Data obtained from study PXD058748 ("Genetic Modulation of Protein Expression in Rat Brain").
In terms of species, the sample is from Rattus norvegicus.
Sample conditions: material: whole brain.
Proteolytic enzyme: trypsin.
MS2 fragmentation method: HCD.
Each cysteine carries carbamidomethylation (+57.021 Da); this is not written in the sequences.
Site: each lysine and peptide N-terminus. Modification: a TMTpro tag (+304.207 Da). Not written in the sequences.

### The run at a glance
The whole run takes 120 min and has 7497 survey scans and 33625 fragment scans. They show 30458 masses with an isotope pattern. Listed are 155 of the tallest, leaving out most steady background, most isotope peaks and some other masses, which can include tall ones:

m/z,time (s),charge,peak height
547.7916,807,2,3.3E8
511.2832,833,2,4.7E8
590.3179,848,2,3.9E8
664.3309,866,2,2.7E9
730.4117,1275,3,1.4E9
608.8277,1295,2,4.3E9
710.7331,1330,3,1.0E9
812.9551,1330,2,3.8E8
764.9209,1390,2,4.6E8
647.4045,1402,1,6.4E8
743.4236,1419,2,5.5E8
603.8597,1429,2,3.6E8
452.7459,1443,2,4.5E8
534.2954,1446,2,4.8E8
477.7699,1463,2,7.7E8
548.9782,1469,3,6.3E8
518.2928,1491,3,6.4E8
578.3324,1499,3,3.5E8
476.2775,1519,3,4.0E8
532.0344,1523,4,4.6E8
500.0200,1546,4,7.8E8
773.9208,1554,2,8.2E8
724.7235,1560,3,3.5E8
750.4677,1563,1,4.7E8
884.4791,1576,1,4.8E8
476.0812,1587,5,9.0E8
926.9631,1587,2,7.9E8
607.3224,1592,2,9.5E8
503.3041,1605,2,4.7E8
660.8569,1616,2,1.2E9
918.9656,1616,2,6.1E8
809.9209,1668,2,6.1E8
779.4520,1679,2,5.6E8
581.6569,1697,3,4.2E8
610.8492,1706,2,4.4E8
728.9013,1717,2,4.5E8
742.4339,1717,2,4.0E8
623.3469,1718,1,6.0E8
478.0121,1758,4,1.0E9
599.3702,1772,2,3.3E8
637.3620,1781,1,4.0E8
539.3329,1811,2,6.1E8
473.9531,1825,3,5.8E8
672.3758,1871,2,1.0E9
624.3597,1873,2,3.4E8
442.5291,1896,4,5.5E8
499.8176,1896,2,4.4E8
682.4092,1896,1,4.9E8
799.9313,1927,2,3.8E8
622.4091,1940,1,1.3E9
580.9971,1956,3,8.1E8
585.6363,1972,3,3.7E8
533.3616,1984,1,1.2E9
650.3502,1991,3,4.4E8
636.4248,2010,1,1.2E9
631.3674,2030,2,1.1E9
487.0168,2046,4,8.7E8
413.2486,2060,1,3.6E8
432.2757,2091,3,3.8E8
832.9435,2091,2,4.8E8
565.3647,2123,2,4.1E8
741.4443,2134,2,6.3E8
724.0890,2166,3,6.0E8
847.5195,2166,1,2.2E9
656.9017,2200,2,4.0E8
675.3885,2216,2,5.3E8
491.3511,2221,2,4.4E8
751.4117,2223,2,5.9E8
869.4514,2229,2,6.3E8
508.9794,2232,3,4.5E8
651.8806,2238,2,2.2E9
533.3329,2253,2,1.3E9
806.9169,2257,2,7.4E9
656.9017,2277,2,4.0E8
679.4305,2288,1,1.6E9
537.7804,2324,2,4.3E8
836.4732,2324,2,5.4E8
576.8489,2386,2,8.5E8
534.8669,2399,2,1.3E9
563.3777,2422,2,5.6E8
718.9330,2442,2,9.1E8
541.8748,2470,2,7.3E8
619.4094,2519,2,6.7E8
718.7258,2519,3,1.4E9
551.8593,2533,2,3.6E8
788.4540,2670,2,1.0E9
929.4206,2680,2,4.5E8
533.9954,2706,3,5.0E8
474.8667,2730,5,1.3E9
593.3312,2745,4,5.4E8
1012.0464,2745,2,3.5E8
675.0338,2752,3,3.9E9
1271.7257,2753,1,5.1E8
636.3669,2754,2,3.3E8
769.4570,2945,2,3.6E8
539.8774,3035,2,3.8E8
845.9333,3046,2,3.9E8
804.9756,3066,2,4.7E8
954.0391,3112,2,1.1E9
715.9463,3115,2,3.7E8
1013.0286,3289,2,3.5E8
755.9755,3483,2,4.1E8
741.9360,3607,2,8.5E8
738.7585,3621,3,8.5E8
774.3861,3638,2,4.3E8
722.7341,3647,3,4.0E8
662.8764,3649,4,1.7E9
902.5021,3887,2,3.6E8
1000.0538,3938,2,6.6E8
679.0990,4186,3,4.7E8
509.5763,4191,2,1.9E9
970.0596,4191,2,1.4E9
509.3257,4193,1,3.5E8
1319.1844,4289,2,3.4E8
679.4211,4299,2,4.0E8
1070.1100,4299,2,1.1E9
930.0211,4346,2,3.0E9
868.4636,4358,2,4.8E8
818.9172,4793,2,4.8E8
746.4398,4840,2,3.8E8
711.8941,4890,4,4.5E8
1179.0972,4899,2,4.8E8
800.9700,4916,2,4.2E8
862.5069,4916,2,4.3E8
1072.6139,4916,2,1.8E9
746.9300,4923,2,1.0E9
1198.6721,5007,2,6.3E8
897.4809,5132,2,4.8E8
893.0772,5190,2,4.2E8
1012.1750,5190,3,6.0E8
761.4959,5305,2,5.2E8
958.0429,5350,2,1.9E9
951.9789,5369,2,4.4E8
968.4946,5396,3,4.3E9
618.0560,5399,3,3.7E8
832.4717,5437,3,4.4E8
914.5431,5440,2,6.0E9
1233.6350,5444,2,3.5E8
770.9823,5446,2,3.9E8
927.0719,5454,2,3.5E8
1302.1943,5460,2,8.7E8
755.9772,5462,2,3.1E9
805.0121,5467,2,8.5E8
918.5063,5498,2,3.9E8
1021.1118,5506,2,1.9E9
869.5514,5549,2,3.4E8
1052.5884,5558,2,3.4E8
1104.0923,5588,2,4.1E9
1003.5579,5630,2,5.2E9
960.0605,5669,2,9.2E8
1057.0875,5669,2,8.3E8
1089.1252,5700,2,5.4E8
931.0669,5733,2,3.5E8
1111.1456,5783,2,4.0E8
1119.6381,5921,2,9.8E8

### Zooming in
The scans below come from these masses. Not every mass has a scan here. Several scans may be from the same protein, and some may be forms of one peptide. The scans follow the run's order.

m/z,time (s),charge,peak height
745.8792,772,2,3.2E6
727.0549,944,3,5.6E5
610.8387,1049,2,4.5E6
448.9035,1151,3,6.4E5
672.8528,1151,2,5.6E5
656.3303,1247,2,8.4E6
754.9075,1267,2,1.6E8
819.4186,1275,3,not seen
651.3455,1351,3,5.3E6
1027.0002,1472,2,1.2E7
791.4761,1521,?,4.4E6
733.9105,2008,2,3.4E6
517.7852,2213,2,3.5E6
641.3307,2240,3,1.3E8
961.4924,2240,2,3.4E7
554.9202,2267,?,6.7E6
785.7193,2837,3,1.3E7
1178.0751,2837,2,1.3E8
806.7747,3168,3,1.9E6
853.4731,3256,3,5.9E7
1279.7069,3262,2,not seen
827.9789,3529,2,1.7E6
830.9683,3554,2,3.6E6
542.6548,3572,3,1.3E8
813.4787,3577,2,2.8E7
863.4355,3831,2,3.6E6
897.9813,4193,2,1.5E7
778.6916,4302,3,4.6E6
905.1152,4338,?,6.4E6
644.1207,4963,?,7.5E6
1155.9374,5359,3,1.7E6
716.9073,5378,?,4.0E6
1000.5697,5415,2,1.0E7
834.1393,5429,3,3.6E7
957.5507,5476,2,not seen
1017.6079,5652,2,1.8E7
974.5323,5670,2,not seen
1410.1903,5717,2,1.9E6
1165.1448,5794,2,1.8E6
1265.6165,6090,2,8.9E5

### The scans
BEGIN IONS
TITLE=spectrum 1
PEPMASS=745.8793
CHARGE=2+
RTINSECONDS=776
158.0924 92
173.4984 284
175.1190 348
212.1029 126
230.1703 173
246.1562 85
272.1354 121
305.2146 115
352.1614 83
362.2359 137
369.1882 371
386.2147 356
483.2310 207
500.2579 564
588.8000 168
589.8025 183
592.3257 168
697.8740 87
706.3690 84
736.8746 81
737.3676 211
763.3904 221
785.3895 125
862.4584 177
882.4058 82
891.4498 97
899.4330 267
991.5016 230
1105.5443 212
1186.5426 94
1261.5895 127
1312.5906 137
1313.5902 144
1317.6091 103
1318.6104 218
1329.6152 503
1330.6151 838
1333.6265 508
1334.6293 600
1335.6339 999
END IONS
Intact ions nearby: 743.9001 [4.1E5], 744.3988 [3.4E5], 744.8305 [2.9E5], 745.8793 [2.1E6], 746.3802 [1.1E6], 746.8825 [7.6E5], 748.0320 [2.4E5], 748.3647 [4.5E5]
Peak assignments:
175.1190  y1
386.2147  y3
500.2579  y4
785.3895  y7
899.4330  y8
362.2359  b1
592.3257  b3
706.3690  b4
763.3904  b5
862.4584  b6
991.5016  b7
1105.5443  b8
158.0924  y1-NH3
272.1354  y2-NH3
369.1882  y3-NH3
483.2310  y4-NH3
882.4058  y8-NH3
736.8746  parent-H2O²⁺
737.3676  parent-NH3²⁺
212.1029  internal-NP
305.2146  whole tag
Best candidate: GTENGVENPNR
Estimated probability: 0.99

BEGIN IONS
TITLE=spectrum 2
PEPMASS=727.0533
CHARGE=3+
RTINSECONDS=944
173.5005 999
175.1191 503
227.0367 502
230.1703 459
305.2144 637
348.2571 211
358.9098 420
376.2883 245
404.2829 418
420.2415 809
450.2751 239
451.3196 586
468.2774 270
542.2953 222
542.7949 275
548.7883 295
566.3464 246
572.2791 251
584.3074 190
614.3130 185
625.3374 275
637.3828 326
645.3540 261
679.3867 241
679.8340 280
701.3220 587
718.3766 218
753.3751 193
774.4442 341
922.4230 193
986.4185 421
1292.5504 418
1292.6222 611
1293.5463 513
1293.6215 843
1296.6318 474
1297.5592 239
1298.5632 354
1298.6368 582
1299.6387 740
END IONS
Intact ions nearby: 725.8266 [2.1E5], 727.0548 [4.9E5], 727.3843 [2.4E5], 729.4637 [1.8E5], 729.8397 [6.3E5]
Peak assignments:
451.3196  y1
566.3464  y2
637.3828  y3
774.4442  y4
542.2953  y7²⁺
420.2415  b1
645.3540  b3
548.7883  b7²⁺
584.3074  b8²⁺
305.2144  whole tag
542.7949  y7²⁺ iso1
Best candidate: DPQHSLNATHHADK
Estimated probability: 0.99

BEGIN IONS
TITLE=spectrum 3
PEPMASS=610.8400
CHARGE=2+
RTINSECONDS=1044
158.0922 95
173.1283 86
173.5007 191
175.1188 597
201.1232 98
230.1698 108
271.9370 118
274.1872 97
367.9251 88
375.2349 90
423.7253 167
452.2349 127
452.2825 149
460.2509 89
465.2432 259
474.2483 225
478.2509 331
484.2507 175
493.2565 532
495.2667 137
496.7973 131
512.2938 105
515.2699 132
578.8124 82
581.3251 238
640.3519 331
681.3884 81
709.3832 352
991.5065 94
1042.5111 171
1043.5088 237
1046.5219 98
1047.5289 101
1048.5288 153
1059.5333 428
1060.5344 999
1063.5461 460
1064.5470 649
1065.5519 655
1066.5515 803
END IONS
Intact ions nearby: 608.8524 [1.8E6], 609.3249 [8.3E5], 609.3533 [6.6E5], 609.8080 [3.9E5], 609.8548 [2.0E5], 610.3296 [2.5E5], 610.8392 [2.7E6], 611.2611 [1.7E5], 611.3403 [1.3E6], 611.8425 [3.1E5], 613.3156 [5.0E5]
Peak assignments:
175.1188  y1
274.1872  y2
375.2349  y3
512.2938  y4
640.3519  y5
452.2825  b1
581.3251  b2
709.3832  b3
423.7253  b4²⁺
474.2483  b5²⁺
158.0922  y1-NH3
495.2667  y4-NH3
465.2432  b5-H2O²⁺
515.2699  b6-NH3²⁺
681.3884  a3
Best candidate: FEQHTVR
Estimated probability: 0.99

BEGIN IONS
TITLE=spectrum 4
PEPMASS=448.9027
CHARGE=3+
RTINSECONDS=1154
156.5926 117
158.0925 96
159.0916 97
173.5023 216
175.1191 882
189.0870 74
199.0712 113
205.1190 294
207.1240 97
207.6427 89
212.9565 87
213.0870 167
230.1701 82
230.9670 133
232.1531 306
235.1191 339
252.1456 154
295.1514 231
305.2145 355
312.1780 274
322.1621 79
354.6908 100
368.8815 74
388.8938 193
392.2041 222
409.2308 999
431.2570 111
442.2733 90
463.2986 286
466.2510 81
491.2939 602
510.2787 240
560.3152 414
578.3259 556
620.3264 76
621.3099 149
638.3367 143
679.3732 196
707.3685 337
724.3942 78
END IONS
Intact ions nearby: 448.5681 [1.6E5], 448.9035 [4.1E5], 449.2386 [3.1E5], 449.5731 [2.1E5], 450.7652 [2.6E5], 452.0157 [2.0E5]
Peak assignments:
175.1191  y1
312.1780  y2
156.5926  y2²⁺
409.2308  y3
205.1190  y3²⁺
510.2787  y4
638.3367  y5
491.2939  b1
578.3259  b2
707.3685  b3
158.0925  y1-NH3
295.1514  y2-NH3
392.2041  y3-NH3
620.3264  y5-H2O
621.3099  y5-NH3
560.3152  b2-H2O
463.2986  a1
679.3732  a3
207.1240  internal-PH-CO
235.1191  internal-PH
159.0916  imm. W
305.2145  whole tag
Best candidate: WSEQTPHR
Estimated probability: 0.99

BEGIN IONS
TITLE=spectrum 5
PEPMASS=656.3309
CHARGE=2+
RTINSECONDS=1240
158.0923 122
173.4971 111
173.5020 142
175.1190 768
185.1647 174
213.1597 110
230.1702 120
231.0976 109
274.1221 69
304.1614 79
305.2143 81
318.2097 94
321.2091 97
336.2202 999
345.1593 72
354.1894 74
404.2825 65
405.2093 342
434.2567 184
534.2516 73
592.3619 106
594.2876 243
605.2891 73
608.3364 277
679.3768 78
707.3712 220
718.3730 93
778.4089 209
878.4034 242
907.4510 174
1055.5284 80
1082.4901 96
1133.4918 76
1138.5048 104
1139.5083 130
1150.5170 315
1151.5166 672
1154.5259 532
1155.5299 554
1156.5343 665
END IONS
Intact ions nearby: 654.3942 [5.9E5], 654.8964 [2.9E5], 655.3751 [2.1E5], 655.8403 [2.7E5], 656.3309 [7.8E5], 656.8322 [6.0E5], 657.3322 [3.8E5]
Peak assignments:
175.1190  y1
304.1614  y2
405.2093  y3
534.2516  y4
605.2891  y5
718.3730  y6
878.4034  y7
434.2567  b1
594.2876  b2
707.3712  b3
778.4089  b4
907.4510  b5
158.0923  y1-NH3
679.3768  a3
345.1593  internal-CLA
305.2143  whole tag
Best candidate: ECLAETER
Estimated probability: 0.99

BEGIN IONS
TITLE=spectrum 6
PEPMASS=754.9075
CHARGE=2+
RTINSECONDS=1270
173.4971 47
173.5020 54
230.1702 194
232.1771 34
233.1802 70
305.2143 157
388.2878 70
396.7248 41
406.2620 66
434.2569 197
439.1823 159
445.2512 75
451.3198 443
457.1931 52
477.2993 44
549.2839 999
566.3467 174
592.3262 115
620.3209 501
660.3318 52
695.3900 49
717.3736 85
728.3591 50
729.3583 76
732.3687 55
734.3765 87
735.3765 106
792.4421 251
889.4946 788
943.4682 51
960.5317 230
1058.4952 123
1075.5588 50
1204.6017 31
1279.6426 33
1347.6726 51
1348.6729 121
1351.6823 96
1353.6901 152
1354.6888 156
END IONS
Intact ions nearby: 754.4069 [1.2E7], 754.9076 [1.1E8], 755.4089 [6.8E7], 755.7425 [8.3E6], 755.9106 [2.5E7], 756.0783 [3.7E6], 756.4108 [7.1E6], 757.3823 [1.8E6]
Peak assignments:
451.3198  y1
566.3467  y2
695.3900  y3
792.4421  y4
396.7248  y4²⁺
889.4946  y5
445.2512  y5²⁺
960.5317  y6
1075.5588  y7
434.2569  b1
549.2839  b2
620.3209  b3
717.3736  b4
943.4682  b6
1058.4952  b7
406.2620  a1
592.3262  a3
439.1823  internal-PPED
305.2143  whole tag
Best candidate: EDAPPEDK
Estimated probability: 0.99

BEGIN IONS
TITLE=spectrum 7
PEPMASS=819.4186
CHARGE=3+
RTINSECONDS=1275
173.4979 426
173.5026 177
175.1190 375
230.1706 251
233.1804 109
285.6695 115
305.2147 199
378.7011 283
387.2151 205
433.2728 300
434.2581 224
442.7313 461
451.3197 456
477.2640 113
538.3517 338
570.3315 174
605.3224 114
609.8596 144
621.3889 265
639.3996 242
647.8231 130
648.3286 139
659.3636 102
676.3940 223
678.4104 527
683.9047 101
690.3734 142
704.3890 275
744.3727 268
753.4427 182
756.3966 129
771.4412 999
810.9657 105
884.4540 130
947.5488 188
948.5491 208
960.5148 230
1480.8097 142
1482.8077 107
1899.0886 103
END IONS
Peak assignments:
451.3197  y1
538.3517  y2
639.3996  y3
753.4427  y4
433.2728  b1
570.3315  b2
285.6695  b2²⁺
756.3966  b4
378.7011  b4²⁺
884.4540  b5
442.7313  b5²⁺
621.3889  y3-H2O
647.8231  b11-H2O²⁺
305.2147  whole tag
648.3286  b11-H2O²⁺ iso1
Best candidate: QHGEQLGGGGSGGGGYNTSK
Estimated probability: 0.90

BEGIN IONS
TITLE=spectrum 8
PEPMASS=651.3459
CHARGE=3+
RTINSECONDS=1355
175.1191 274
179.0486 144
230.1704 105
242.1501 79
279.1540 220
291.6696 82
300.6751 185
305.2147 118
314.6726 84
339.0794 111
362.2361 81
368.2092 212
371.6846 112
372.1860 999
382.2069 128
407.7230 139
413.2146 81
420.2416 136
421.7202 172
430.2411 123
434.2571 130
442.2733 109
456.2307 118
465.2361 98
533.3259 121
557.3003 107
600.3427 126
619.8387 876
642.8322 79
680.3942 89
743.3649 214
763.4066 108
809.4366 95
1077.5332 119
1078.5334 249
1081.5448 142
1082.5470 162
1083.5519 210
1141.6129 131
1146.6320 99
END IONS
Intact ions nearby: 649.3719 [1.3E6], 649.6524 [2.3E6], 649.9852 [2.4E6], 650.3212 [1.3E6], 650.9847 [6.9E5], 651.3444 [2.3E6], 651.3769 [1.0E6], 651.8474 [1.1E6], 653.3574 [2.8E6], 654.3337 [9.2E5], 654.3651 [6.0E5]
Peak assignments:
680.3942  y3
809.4366  y4
420.2416  b1
557.3003  b2
279.1540  b2²⁺
314.6726  b3²⁺
743.3649  b4
372.1860  b4²⁺
465.2361  b6²⁺
456.2307  b6-H2O²⁺
600.3427  a3
305.2147  whole tag
Best candidate: DHADSVTIEDNK
Estimated probability: 0.98

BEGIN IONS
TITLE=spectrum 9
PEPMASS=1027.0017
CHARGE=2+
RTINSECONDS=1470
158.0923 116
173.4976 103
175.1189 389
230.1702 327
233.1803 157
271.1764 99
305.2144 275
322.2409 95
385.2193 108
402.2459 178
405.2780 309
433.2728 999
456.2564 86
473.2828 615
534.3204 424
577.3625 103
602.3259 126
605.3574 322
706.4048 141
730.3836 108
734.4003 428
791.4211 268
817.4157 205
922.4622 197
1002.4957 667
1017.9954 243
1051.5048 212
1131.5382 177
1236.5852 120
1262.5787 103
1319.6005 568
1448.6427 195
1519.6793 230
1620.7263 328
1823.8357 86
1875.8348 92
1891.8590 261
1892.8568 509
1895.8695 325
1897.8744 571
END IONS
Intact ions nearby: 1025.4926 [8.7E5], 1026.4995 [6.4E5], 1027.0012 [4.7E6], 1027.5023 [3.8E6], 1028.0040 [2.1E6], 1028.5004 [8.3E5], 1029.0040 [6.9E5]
Peak assignments:
175.1189  y1
402.2459  y4
473.2828  y5
602.3259  y6
730.3836  y7
817.4157  y8
1002.4957  y10
1131.5382  y11
1262.5787  y12
1319.6005  y13
1448.6427  y14
1519.6793  y15
1620.7263  y16
433.2728  b1
534.3204  b2
605.3574  b3
734.4003  b4
791.4211  b5
922.4622  b6
1051.5048  b7
1236.5852  b9
158.0923  y1-NH3
271.1764  y2-NH3
385.2193  y4-NH3
456.2564  y5-NH3
405.2780  a1
577.3625  a3
706.4048  a4
1017.9954  parent-H2O²⁺
305.2144  whole tag
Best candidate: QTAEGMEGQSQEAGGLR
Estimated probability: 0.99

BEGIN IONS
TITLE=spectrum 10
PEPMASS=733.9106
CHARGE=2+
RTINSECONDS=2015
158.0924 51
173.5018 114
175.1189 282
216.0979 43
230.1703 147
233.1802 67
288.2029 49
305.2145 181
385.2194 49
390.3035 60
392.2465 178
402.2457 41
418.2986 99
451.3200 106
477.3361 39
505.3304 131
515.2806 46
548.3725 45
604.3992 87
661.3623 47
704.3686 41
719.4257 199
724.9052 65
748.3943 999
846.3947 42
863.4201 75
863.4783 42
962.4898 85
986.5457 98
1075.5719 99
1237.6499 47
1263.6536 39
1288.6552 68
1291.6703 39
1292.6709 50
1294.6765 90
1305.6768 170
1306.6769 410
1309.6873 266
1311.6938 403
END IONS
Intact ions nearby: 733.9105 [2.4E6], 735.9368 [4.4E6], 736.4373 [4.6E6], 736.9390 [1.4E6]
Peak assignments:
175.1189  y1
288.2029  y2
402.2457  y3
661.3623  y6
748.3943  y7
863.4201  y8
962.4898  y9
1075.5719  y10
392.2465  b1
505.3304  b2
604.3992  b3
719.4257  b4
863.4783  b6
158.0924  y1-NH3
385.2194  y3-NH3
846.3947  y8-NH3
477.3361  a2
724.9052  parent-H2O²⁺
216.0979  internal-TN
305.2145  whole tag
Best candidate: SIVDSGTTNLR
Estimated probability: 0.99

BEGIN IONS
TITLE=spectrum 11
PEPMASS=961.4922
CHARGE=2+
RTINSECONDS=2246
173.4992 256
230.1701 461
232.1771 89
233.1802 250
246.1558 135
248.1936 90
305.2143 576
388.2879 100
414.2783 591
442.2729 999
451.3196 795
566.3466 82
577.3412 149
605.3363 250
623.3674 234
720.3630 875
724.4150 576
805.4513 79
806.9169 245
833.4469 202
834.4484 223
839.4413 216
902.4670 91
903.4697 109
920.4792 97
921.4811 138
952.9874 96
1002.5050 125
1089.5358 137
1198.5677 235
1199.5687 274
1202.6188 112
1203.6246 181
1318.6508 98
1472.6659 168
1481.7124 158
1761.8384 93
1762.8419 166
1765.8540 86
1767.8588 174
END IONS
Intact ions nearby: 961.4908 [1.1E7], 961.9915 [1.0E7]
Peak assignments:
451.3196  y1
566.3466  y2
623.3674  y3
724.4150  y4
839.4413  y5
1002.5050  y6
1089.5358  y7
1202.6188  y8
442.2729  b1
605.3363  b2
720.3630  b3
833.4469  b4
920.4792  b5
1198.5677  b7
902.4670  b5-H2O
414.2783  a1
577.3412  a2
805.4513  a4
952.9874  parent-NH3²⁺
305.2143  whole tag
1199.5687  b7 iso1
Best candidate: HYDLSYDTGDK
Estimated probability: 0.99

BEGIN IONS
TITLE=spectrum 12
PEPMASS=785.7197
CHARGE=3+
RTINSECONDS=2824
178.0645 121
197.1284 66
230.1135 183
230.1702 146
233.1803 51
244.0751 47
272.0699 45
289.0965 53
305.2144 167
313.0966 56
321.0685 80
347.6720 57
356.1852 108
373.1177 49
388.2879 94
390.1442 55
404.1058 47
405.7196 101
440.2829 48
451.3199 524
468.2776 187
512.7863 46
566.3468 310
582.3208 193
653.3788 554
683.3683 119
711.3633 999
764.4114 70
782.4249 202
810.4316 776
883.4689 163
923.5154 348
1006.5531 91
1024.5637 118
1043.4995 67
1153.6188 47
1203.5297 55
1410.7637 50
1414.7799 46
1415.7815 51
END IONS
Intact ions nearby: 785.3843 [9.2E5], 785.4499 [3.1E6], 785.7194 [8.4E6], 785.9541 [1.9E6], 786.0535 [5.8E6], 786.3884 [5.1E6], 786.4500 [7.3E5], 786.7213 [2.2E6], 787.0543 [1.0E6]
Peak assignments:
451.3199  y1
566.3468  y2
653.3788  y3
782.4249  y4
883.4689  y5
1043.4995  y6
1203.5297  y7
468.2776  b1
582.3208  b2
711.3633  b3
810.4316  b4
923.5154  b5
1024.5637  b6
764.4114  y4-H2O
1006.5531  b6-H2O
440.2829  a1
683.3683  a3
230.1135  internal-TQ
289.0965  internal-QC
321.0685  internal-CC
390.1442  internal-TQC
305.2144  whole tag
Best candidate: YNEVLTQCCTESDK
Estimated probability: 0.99

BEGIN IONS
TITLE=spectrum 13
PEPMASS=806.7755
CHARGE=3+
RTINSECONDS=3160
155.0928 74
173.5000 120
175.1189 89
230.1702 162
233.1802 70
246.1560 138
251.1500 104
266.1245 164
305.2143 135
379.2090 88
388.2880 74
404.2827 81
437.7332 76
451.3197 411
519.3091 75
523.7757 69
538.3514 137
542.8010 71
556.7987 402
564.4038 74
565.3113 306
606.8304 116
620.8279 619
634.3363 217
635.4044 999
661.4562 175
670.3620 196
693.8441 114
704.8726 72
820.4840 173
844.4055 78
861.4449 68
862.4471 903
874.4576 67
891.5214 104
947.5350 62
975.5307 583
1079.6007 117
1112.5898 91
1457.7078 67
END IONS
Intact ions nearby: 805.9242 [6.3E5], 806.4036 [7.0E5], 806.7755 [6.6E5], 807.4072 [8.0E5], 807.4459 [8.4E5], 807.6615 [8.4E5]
Peak assignments:
451.3197  y1
538.3514  y2
635.4044  y3
820.4840  y5
891.5214  y6
1079.6007  y8
404.2827  b1
519.3091  b2
634.3363  b3
862.4471  b5
975.5307  b6
1112.5898  b7
556.7987  b7²⁺
620.8279  b8²⁺
670.3620  b9²⁺
704.8726  b10-H2O²⁺
947.5350  a6
251.1500  internal-IH
266.1245  internal-HQ
379.2090  internal-IHQ
305.2143  whole tag
Best candidate: VDDLDIHQVSTAGQPSK
Estimated probability: 0.99

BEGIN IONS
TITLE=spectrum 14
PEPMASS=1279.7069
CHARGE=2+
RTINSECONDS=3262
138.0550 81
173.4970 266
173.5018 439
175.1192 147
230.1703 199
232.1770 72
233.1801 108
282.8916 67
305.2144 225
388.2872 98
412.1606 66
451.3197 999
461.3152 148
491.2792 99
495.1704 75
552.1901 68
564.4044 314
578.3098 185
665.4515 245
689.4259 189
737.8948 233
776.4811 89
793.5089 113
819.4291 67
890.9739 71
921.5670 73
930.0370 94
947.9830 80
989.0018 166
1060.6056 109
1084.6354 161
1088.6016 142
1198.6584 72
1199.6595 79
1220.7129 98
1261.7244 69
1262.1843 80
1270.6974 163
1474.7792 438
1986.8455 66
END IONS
Peak assignments:
451.3197  y1
564.4044  y2
665.4515  y3
793.5089  y4
921.5670  y5
1084.6354  y6
1199.6595  y7
1270.6974  y8
461.3152  b1
689.4259  b3
1088.6016  b7
1474.7792  b11
737.8948  b11²⁺
819.4291  b12²⁺
776.4811  y4-NH3
890.9739  y13-H2O²⁺
989.0018  b15-H2O²⁺
1060.6056  a7
305.2144  whole tag
Best candidate: RVEAAQETVADYQQTIK
Estimated probability: 0.99

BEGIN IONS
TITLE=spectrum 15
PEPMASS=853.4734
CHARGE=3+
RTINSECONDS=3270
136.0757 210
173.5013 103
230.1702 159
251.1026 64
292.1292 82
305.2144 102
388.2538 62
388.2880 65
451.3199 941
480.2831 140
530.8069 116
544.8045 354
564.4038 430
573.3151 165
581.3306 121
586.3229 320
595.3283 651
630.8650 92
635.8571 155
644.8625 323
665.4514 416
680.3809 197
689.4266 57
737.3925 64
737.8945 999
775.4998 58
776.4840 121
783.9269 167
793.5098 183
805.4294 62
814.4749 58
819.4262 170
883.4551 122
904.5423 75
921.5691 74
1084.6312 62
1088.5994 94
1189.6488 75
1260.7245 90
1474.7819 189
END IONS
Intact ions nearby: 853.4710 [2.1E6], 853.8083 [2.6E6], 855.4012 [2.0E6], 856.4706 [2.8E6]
Same neutral mass as scan 14, in a different charge state and at about the same time. The peaks in common include that scan's b11²⁺, b12²⁺, y1, y2, y3, y4, y5 and y6.
Peak assignments:
451.3199  y1
564.4038  y2
665.4514  y3
793.5098  y4
921.5691  y5
1084.6312  y6
635.8571  y8²⁺
689.4266  b3
480.2831  b6²⁺
1088.5994  b7
544.8045  b7²⁺
1189.6488  b8
595.3283  b8²⁺
644.8625  b9²⁺
680.3809  b10²⁺
1474.7819  b11
737.8945  b11²⁺
819.4262  b12²⁺
883.4551  b13²⁺
775.4998  y4-H2O
776.4840  y4-NH3
388.2538  y4-H2O²⁺
904.5423  y5-NH3
814.4749  b5-NH3
586.3229  b8-H2O²⁺
292.1292  internal-YQ
136.0757  imm. Y
305.2144  whole tag
Best candidate: RVEAAQETVADYQQTIK
Estimated probability: 0.99

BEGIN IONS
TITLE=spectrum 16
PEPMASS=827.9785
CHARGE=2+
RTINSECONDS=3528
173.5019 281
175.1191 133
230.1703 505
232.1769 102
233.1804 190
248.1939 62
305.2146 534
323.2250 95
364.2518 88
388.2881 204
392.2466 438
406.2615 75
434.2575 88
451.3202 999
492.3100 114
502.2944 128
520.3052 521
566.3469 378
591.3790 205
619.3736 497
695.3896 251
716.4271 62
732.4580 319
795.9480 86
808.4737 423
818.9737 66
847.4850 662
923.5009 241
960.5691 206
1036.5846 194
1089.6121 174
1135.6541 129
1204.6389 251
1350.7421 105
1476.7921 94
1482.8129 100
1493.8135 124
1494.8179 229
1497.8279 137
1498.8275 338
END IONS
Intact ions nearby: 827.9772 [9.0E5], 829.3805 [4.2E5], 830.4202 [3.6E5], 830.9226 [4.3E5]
Peak assignments:
451.3202  y1
566.3469  y2
695.3896  y3
808.4737  y4
923.5009  y5
1036.5846  y6
1135.6541  y7
392.2466  b1
520.3052  b2
619.3736  b3
732.4580  b4
847.4850  b5
960.5691  b6
1089.6121  b7
1204.6389  b8
502.2944  b2-H2O
364.2518  a1
492.3100  a2
591.3790  a3
818.9737  parent-H2O²⁺
305.2146  whole tag
Best candidate: SQVLDLEDK
Estimated probability: 0.99

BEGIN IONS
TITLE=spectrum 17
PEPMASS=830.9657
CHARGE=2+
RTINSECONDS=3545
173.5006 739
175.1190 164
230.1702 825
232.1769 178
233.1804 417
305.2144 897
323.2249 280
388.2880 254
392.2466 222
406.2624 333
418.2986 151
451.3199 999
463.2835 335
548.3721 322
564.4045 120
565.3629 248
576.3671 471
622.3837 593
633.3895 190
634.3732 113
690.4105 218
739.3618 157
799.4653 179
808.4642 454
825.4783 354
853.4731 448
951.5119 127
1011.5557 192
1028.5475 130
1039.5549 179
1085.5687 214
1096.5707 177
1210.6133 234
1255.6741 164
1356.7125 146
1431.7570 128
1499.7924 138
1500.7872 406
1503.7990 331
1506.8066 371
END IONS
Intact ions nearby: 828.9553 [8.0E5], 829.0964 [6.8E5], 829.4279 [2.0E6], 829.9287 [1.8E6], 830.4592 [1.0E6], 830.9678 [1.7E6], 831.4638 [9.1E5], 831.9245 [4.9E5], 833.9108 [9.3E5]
Peak assignments:
451.3199  y1
565.3629  y2
622.3837  y3
808.4642  y4
1028.5475  y6
1085.5687  y7
1255.6741  y9
406.2624  b1
463.2835  b2
576.3671  b3
633.3895  b4
690.4105  b5
853.4731  b6
1039.5549  b7
1096.5707  b8
1210.6133  b9
548.3721  a3
825.4783  a6
1011.5557  a7
305.2144  whole tag
Best candidate: TGLGGYWGNK
Estimated probability: 0.99

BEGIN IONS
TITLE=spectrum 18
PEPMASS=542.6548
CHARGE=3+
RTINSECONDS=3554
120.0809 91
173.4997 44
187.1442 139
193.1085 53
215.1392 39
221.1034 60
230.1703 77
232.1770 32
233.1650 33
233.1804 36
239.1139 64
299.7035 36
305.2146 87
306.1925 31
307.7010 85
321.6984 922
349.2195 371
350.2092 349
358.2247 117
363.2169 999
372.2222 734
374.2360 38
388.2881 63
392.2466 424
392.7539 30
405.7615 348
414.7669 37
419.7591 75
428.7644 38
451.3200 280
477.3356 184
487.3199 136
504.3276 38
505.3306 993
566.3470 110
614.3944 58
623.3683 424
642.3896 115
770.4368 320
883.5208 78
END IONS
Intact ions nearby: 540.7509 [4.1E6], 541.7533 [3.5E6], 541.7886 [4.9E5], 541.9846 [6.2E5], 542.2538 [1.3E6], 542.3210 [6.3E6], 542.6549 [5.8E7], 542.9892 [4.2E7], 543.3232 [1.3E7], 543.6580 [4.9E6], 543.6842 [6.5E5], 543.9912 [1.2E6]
Peak assignments:
451.3200  y1
566.3470  y2
623.3683  y3
770.4368  y4
883.5208  y5
392.2466  b1
505.3306  b2
642.3896  b3
321.6984  b3²⁺
372.2222  b4²⁺
428.7644  b5²⁺
487.3199  b2-H2O
363.2169  b4-H2O²⁺
419.7591  b5-H2O²⁺
477.3356  a2
614.3944  a3
187.1442  internal-TL-CO
215.1392  internal-TL
221.1034  internal-HT-H2O
239.1139  internal-HT
120.0809  imm. F
305.2146  whole tag
Best candidate: SIHTLFGDK
Estimated probability: 0.75
Other possibilities: SLHTLFGDK (0.25)

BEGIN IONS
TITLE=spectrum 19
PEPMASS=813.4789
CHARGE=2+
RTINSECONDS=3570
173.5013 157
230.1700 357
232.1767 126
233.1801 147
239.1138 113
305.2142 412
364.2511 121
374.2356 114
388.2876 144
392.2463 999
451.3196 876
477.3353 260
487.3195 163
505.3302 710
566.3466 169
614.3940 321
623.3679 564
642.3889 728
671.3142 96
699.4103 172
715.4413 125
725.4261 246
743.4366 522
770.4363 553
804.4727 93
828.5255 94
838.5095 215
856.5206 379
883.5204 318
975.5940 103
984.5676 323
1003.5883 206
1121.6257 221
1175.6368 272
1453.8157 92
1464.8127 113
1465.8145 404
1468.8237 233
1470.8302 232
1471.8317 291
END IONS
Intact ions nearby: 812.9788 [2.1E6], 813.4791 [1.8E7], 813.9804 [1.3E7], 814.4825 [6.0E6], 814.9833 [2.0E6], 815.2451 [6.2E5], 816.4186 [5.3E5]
Peak assignments:
451.3196  y1
566.3466  y2
623.3679  y3
770.4363  y4
883.5204  y5
984.5676  y6
1121.6257  y7
392.2463  b1
505.3302  b2
642.3889  b3
743.4366  b4
856.5206  b5
1003.5883  b6
1175.6368  b8
487.3195  b2-H2O
725.4261  b4-H2O
838.5095  b5-H2O
364.2511  a1
477.3353  a2
614.3940  a3
715.4413  a4
828.5255  a5
975.5940  a6
804.4727  parent-H2O²⁺
239.1138  internal-HT
305.2142  whole tag
Best candidate: SIHTLFGDK
Estimated probability: 0.75
Other possibilities: SLHTLFGDK (0.25)

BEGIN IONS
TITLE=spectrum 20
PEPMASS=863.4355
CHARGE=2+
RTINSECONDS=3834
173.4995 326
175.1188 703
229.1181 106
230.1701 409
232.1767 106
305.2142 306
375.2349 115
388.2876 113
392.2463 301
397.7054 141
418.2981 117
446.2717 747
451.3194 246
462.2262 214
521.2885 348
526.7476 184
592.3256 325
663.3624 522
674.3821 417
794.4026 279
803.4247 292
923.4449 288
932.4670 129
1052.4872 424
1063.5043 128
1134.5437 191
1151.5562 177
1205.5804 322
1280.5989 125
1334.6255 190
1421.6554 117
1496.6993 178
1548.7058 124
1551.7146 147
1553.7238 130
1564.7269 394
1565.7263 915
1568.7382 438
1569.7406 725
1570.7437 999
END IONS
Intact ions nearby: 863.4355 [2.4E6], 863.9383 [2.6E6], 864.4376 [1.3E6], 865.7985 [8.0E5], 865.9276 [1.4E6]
Peak assignments:
175.1188  y1
375.2349  y3
446.2717  y4
674.3821  y6
803.4247  y7
932.4670  y8
1063.5043  y9
1134.5437  y10
1205.5804  y11
1334.6255  y12
392.2463  b1
521.2885  b2
592.3256  b3
663.3624  b4
794.4026  b5
923.4449  b6
1052.4872  b7
1151.5562  b8
1280.5989  b9
229.1181  internal-EV
305.2142  whole tag
Best candidate: SEAAMEEVEATVR
Estimated probability: 0.99

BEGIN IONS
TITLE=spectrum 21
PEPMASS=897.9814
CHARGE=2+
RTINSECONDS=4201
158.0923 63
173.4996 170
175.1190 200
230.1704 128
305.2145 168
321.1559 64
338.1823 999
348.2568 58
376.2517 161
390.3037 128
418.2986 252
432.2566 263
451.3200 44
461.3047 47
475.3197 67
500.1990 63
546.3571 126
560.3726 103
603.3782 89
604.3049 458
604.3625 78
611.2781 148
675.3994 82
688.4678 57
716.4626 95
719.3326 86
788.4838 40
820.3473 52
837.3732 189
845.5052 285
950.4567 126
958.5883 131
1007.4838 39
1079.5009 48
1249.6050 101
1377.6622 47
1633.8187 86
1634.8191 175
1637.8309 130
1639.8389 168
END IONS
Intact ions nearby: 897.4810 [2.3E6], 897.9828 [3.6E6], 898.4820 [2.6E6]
Peak assignments:
175.1190  y1
338.1823  y2
611.2781  y5
837.3732  y7
950.4567  y8
1079.5009  y9
1249.6050  y11
1377.6622  y12
418.2986  b1
546.3571  b2
603.3782  b3
716.4626  b4
845.5052  b5
958.5883  b6
158.0923  y1-NH3
321.1559  y2-NH3
820.3473  y7-NH3
390.3037  a1
688.4678  a4
500.1990  internal-PEGTD
305.2145  whole tag
Best candidate: LQGIEIPEGTDYR
Estimated probability: 0.99

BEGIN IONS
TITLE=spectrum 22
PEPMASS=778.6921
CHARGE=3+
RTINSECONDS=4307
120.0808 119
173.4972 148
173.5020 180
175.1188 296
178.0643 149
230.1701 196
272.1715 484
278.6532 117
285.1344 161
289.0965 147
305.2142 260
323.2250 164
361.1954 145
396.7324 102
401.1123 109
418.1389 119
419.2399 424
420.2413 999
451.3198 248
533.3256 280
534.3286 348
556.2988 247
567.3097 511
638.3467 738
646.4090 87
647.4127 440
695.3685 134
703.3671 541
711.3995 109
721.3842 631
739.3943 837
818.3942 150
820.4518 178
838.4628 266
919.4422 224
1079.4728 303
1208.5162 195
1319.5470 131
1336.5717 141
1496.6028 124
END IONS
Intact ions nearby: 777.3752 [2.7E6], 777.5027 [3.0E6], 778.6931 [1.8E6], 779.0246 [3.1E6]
Peak assignments:
175.1188  y1
272.1715  y2
419.2399  y3
556.2988  y4
278.6532  y4²⁺
703.3671  y5
818.3942  y6
919.4422  y7
1079.4728  y8
1208.5162  y9
1336.5717  y10
1496.6028  y11
420.2413  b1
567.3097  b2
638.3467  b3
739.3943  b4
838.4628  b5
1319.5470  y10-NH3
721.3842  b4-H2O
820.4518  b5-H2O
711.3995  a4
285.1344  internal-FH
289.0965  internal-CQ
418.1389  internal-CQE
120.0808  imm. F
305.2142  whole tag
Best candidate: DFATVCQECTDFHFPR
Estimated probability: 0.99

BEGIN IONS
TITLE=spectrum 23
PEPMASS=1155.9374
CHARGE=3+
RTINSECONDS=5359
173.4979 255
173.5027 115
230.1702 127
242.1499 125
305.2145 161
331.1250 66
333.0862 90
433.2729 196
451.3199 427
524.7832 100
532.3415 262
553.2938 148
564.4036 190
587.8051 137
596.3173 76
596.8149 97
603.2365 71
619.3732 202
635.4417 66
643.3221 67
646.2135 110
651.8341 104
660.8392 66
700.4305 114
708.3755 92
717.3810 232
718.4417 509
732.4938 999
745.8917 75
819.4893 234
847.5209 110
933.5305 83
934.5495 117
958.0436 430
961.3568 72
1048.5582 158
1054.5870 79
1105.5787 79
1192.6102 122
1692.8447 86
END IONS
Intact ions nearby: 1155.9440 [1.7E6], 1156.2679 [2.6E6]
Peak assignments:
451.3199  y1
564.4036  y2
635.4417  y3
732.4938  y4
847.5209  y5
934.5495  y6
1692.8447  y13
433.2729  b1
532.3415  b2
619.3732  b3
718.4417  b4
819.4893  b5
933.5305  b6
1048.5582  b7
1105.5787  b8
1192.6102  b9
700.4305  b4-H2O
242.1499  internal-QL
331.1250  internal-TND
333.0862  internal-CGD
646.2135  internal-PSECGD
305.2145  whole tag
Best candidate: QVSVTNDGSQLGALVPSECGDLSDPALK
Estimated probability: 0.99

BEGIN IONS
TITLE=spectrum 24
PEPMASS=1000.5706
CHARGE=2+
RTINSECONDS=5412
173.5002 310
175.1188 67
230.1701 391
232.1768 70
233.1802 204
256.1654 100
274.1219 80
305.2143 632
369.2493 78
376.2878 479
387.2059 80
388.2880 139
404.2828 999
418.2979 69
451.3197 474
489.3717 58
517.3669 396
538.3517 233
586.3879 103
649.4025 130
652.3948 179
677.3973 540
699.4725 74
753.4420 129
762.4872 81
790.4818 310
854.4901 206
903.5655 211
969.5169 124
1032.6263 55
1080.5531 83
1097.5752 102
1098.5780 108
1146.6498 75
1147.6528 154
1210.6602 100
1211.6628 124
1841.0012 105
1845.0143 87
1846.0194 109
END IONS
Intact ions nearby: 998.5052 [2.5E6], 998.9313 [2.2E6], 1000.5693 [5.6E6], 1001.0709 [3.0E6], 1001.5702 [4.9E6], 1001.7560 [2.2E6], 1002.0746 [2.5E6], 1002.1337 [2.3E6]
Peak assignments:
451.3197  y1
538.3517  y2
652.3948  y3
753.4420  y4
854.4901  y5
969.5169  y6
1097.5752  y7
1210.6602  y8
404.2828  b1
517.3669  b2
677.3973  b3
790.4818  b4
903.5655  b5
1146.6498  b7
1080.5531  y7-NH3
376.2878  a1
489.3717  a2
649.4025  a3
762.4872  a4
274.1219  internal-LC
387.2059  internal-LCI
305.2143  whole tag
1098.5780  y7 iso1
1211.6628  y8 iso1
Best candidate: VLCIIQDTTNSK
Estimated probability: 0.99

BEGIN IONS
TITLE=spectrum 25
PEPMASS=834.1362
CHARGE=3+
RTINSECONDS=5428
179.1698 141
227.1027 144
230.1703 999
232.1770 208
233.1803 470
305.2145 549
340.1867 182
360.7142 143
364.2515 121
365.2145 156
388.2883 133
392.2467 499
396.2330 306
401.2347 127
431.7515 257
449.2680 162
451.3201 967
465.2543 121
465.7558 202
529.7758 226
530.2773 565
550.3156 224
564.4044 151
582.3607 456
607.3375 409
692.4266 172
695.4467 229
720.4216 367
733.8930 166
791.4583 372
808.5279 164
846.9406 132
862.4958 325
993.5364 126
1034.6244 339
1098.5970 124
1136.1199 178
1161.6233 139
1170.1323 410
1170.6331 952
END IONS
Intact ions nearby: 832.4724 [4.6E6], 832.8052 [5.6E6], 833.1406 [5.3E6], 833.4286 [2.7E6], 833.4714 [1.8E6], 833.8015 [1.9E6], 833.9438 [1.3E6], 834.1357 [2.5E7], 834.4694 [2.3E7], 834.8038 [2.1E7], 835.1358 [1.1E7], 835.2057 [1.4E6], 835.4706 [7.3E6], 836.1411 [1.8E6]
Peak assignments:
451.3201  y1
582.3607  y2
695.4467  y3
808.5279  y4
1034.6244  y6
392.2467  b1
449.2680  b2
550.3156  b3
607.3375  b4
720.4216  b5
791.4583  b6
862.4958  b7
993.5364  b8
733.8930  b12²⁺
846.9406  b14²⁺
1161.6233  b10-H2O
364.2515  a1
692.4266  a5
227.1027  internal-PE
340.1867  internal-PEL
305.2145  whole tag
Best candidate: SGTGIAAMSVMRPELIMK
Estimated probability: 0.99

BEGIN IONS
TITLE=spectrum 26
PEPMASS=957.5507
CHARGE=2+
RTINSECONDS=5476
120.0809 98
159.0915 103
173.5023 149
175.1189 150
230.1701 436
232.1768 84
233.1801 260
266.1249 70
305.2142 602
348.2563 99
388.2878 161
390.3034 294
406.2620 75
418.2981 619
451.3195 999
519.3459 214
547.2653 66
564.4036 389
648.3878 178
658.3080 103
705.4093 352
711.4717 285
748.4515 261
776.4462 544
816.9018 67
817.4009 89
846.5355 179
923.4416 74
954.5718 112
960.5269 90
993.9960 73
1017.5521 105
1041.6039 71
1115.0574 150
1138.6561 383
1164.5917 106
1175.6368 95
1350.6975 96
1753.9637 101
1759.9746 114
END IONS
Peak assignments:
451.3195  y1
564.4036  y2
711.4717  y3
954.5718  y5
1041.6039  y6
1138.6561  y7
418.2981  b1
519.3459  b2
648.3878  b3
705.4093  b4
776.4462  b5
960.5269  b7
1017.5521  b8
1350.6975  b10
390.3034  a1
748.4515  a5
120.0809  imm. F
159.0915  imm. W
305.2142  whole tag
Best candidate: LTEGAPSGWFLK
Estimated probability: 0.99

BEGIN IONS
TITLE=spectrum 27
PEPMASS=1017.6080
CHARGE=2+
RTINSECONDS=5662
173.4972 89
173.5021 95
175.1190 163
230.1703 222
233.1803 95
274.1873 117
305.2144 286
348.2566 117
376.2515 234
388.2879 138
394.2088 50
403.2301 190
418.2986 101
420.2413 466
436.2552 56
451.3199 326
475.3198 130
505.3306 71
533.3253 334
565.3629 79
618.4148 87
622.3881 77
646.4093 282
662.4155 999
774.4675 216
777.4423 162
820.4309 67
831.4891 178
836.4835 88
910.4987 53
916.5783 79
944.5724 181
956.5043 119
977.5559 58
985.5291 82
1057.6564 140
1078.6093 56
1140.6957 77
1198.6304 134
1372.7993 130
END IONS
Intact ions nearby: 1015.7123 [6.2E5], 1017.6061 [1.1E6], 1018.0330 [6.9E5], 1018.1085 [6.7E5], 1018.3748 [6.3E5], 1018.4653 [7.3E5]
Peak assignments:
451.3199  y1
565.3629  y2
662.4155  y3
777.4423  y4
977.5559  y6
420.2413  b1
533.3253  b2
646.4093  b3
774.4675  b4
831.4891  b5
944.5724  b6
1057.6564  b7
1372.7993  b10
1140.6957  b8-H2O
505.3306  a2
618.4148  a3
916.5783  a6
305.2144  whole tag
Best candidate: DLIQGLLTVDPNK
Estimated probability: 0.99

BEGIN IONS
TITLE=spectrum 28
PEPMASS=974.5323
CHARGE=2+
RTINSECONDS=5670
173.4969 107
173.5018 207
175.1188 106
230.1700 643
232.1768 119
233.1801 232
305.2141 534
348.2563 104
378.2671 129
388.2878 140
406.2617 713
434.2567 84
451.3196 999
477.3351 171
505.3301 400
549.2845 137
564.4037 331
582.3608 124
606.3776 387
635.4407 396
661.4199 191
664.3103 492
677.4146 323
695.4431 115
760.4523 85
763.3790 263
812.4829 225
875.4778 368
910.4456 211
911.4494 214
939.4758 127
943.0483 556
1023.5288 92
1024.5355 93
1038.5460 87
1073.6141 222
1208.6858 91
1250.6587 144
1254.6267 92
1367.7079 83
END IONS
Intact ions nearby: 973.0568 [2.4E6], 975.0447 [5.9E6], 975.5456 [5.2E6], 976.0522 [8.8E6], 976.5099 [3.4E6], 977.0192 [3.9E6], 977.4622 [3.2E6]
Peak assignments:
451.3196  y1
582.3608  y2
695.4431  y3
434.2567  b1
549.2845  b2
664.3103  b3
763.3790  b4
910.4456  b5
1023.5288  b6
406.2617  a1
305.2141  whole tag
911.4494  b5 iso1
1024.5355  b6 iso1
Best candidate: EDDVFLTELMK
Estimated probability: 0.99

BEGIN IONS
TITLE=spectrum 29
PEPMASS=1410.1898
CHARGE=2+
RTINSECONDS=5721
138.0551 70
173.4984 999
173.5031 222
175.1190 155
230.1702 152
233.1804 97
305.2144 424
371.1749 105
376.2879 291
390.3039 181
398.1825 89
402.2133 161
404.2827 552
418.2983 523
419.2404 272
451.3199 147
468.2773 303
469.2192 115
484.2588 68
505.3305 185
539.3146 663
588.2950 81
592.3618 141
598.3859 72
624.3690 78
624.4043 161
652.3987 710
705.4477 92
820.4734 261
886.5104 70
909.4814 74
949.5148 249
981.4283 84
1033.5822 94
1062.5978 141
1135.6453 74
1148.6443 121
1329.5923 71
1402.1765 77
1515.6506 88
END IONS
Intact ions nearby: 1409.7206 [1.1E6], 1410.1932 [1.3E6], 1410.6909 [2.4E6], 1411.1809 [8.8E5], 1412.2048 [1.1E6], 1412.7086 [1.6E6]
Peak assignments:
175.1190  y1
419.2404  y3
1329.5923  y11
1515.6506  y13
404.2827  b1
505.3305  b2
592.3618  b3
705.4477  b4
820.4734  b5
949.5148  b6
1062.5978  b7
402.2133  y3-NH3
376.2879  a1
305.2144  whole tag
Best candidate: VTSLDELLEGESYVCASNEPFR
Estimated probability: 0.99

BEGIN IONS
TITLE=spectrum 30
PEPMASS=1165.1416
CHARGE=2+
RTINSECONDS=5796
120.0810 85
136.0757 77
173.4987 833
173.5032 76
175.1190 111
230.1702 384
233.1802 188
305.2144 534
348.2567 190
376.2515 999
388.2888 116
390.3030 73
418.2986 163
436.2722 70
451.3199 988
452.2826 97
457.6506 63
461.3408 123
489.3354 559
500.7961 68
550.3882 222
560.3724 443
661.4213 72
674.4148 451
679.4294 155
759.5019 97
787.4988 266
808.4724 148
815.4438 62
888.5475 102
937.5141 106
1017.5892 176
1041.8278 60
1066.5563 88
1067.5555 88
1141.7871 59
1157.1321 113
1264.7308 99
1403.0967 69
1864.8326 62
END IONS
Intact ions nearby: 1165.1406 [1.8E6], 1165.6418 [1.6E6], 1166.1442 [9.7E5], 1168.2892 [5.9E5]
Peak assignments:
451.3199  y1
550.3882  y2
679.4294  y3
808.4724  y4
937.5141  y5
1066.5563  y6
376.2515  b1
489.3354  b2
560.3724  b3
674.4148  b4
787.4988  b5
888.5475  b6
1017.5892  b7
661.4213  y3-H2O
348.2567  a1
461.3408  a2
759.5019  a5
120.0810  imm. F
305.2144  whole tag
1067.5555  y6 iso1
Best candidate: ALANLTEFVEEEEVK
Estimated probability: 0.99

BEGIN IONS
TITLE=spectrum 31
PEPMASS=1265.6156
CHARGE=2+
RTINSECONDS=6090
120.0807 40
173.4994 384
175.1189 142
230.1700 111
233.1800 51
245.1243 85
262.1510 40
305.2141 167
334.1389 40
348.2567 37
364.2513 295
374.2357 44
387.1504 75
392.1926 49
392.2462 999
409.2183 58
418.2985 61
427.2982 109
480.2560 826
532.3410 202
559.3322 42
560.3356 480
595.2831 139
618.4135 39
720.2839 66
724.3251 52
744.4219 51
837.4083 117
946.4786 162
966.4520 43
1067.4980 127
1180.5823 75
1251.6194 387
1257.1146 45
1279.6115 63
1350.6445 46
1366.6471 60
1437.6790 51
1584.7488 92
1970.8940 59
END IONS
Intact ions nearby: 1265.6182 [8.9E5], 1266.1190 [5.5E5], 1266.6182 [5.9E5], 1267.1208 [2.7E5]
Peak assignments:
175.1189  y1
262.1510  y2
409.2183  y3
480.2560  y4
595.2831  y5
724.3251  y6
837.4083  y7
966.4520  y8
1067.4980  y9
1180.5823  y10
1251.6194  y11
1366.6471  y12
1437.6790  y13
1584.7488  y14
1970.8940  y18
392.2462  b1
560.3356  b3
744.4219  b5
946.4786  b7
1279.6115  b10
1350.6445  b11
245.1243  y2-NH3
392.1926  y3-NH3
364.2513  a1
532.3410  a3
334.1389  internal-DFA
387.1504  internal-PSSD
120.0807  imm. F
305.2141  whole tag
Best candidate: SPAPSSDFADAITELEDAFSR
Estimated probability: 0.99

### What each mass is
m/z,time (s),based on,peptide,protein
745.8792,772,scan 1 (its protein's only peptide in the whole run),GTENGVENPNR,Tram1l1 (rests on one peptide)
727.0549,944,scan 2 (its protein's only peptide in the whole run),DPQHSLNATHHADK,Slc4a4 (or a close relative) (rests on one peptide)
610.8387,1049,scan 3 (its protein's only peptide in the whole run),FEQHTVR,Mfn2 (rests on one peptide)
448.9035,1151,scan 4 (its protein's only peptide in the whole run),WSEQTPHR,Plg (rests on one peptide)
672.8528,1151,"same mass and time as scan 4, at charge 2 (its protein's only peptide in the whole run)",WSEQTPHR,Plg (rests on one peptide)
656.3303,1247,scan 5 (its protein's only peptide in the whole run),ECLAETER,Cdk2ap1 (rests on one peptide)
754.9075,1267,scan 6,EDAPPEDK,Cds2
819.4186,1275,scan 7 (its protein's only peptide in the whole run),QHGEQLGGGGSGGGGYNTSK,Pum1 (rests on one peptide)
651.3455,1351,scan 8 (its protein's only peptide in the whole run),DHADSVTIEDNK,Kif6 (rests on one peptide)
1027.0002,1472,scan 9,QTAEGMEGQSQEAGGLR,Macrod2
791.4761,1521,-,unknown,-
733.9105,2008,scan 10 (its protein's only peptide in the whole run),SIVDSGTTNLR,Bace1 (rests on one peptide)
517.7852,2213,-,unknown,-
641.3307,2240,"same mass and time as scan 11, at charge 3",HYDLSYDTGDK,Gad2
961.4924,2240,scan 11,HYDLSYDTGDK,Gad2
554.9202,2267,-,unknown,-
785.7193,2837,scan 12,YNEVLTQCCTESDK,Alb
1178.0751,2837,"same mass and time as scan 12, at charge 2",YNEVLTQCCTESDK,Alb
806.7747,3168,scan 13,VDDLDIHQVSTAGQPSK,Bltp3a
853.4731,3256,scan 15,RVEAAQETVADYQQTIK,Dctn1
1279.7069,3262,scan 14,RVEAAQETVADYQQTIK,Dctn1
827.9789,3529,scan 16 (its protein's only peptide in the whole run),SQVLDLEDK,Kank4 (rests on one peptide)
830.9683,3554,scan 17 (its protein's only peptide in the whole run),TGLGGYWGNK,Inpp5j (rests on one peptide)
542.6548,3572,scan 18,SIHTLFGDK (I or L uncertain),Alb
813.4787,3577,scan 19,SIHTLFGDK (I or L uncertain),Alb
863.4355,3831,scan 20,SEAAMEEVEATVR,Hscb
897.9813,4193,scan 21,LQGIEIPEGTDYR,Hscb
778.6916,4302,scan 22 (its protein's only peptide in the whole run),DFATVCQECTDFHFPR,Ferry3 (rests on one peptide)
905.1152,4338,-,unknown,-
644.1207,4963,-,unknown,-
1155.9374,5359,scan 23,QVSVTNDGSQLGALVPSECGDLSDPALK,Iqsec1
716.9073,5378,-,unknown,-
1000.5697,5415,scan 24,VLCIIQDTTNSK,Usp47
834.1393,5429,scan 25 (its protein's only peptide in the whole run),SGTGIAAMSVMRPELIMK,Atp6v0c (rests on one peptide)
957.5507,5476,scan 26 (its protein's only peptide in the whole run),LTEGAPSGWFLK,Nhlrc2 (rests on one peptide)
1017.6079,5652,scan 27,DLIQGLLTVDPNK,Rps6ka5
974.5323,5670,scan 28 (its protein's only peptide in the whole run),EDDVFLTELMK,Ankfy1 (rests on one peptide)
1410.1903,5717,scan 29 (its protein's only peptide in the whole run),VTSLDELLEGESYVCASNEPFR,Dclk2 (rests on one peptide)
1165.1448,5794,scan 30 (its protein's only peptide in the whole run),ALANLTEFVEEEEVK,Ptpdc1 (rests on one peptide)
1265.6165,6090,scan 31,SPAPSSDFADAITELEDAFSR,Iqsec1

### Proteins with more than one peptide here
- Scans 12, 18 and 19: 2 peptides of Albumin (Alb, P02770). These scans cover residues 89-97 and 185-198 of its 608 residues.
- Scans 20 and 21: 2 peptides of HscB mitochondrial iron-sulfur cluster co-chaperone (Hscb, A0A8I6A2K9). These scans cover residues 143-155 and 176-188 of its 246 residues.
- Scans 23 and 31: 2 peptides of IQ motif and SEC7 domain-containing protein 1 (Iqsec1, A0A0G2JUG7). These scans cover residues 196-244 of its 962 residues.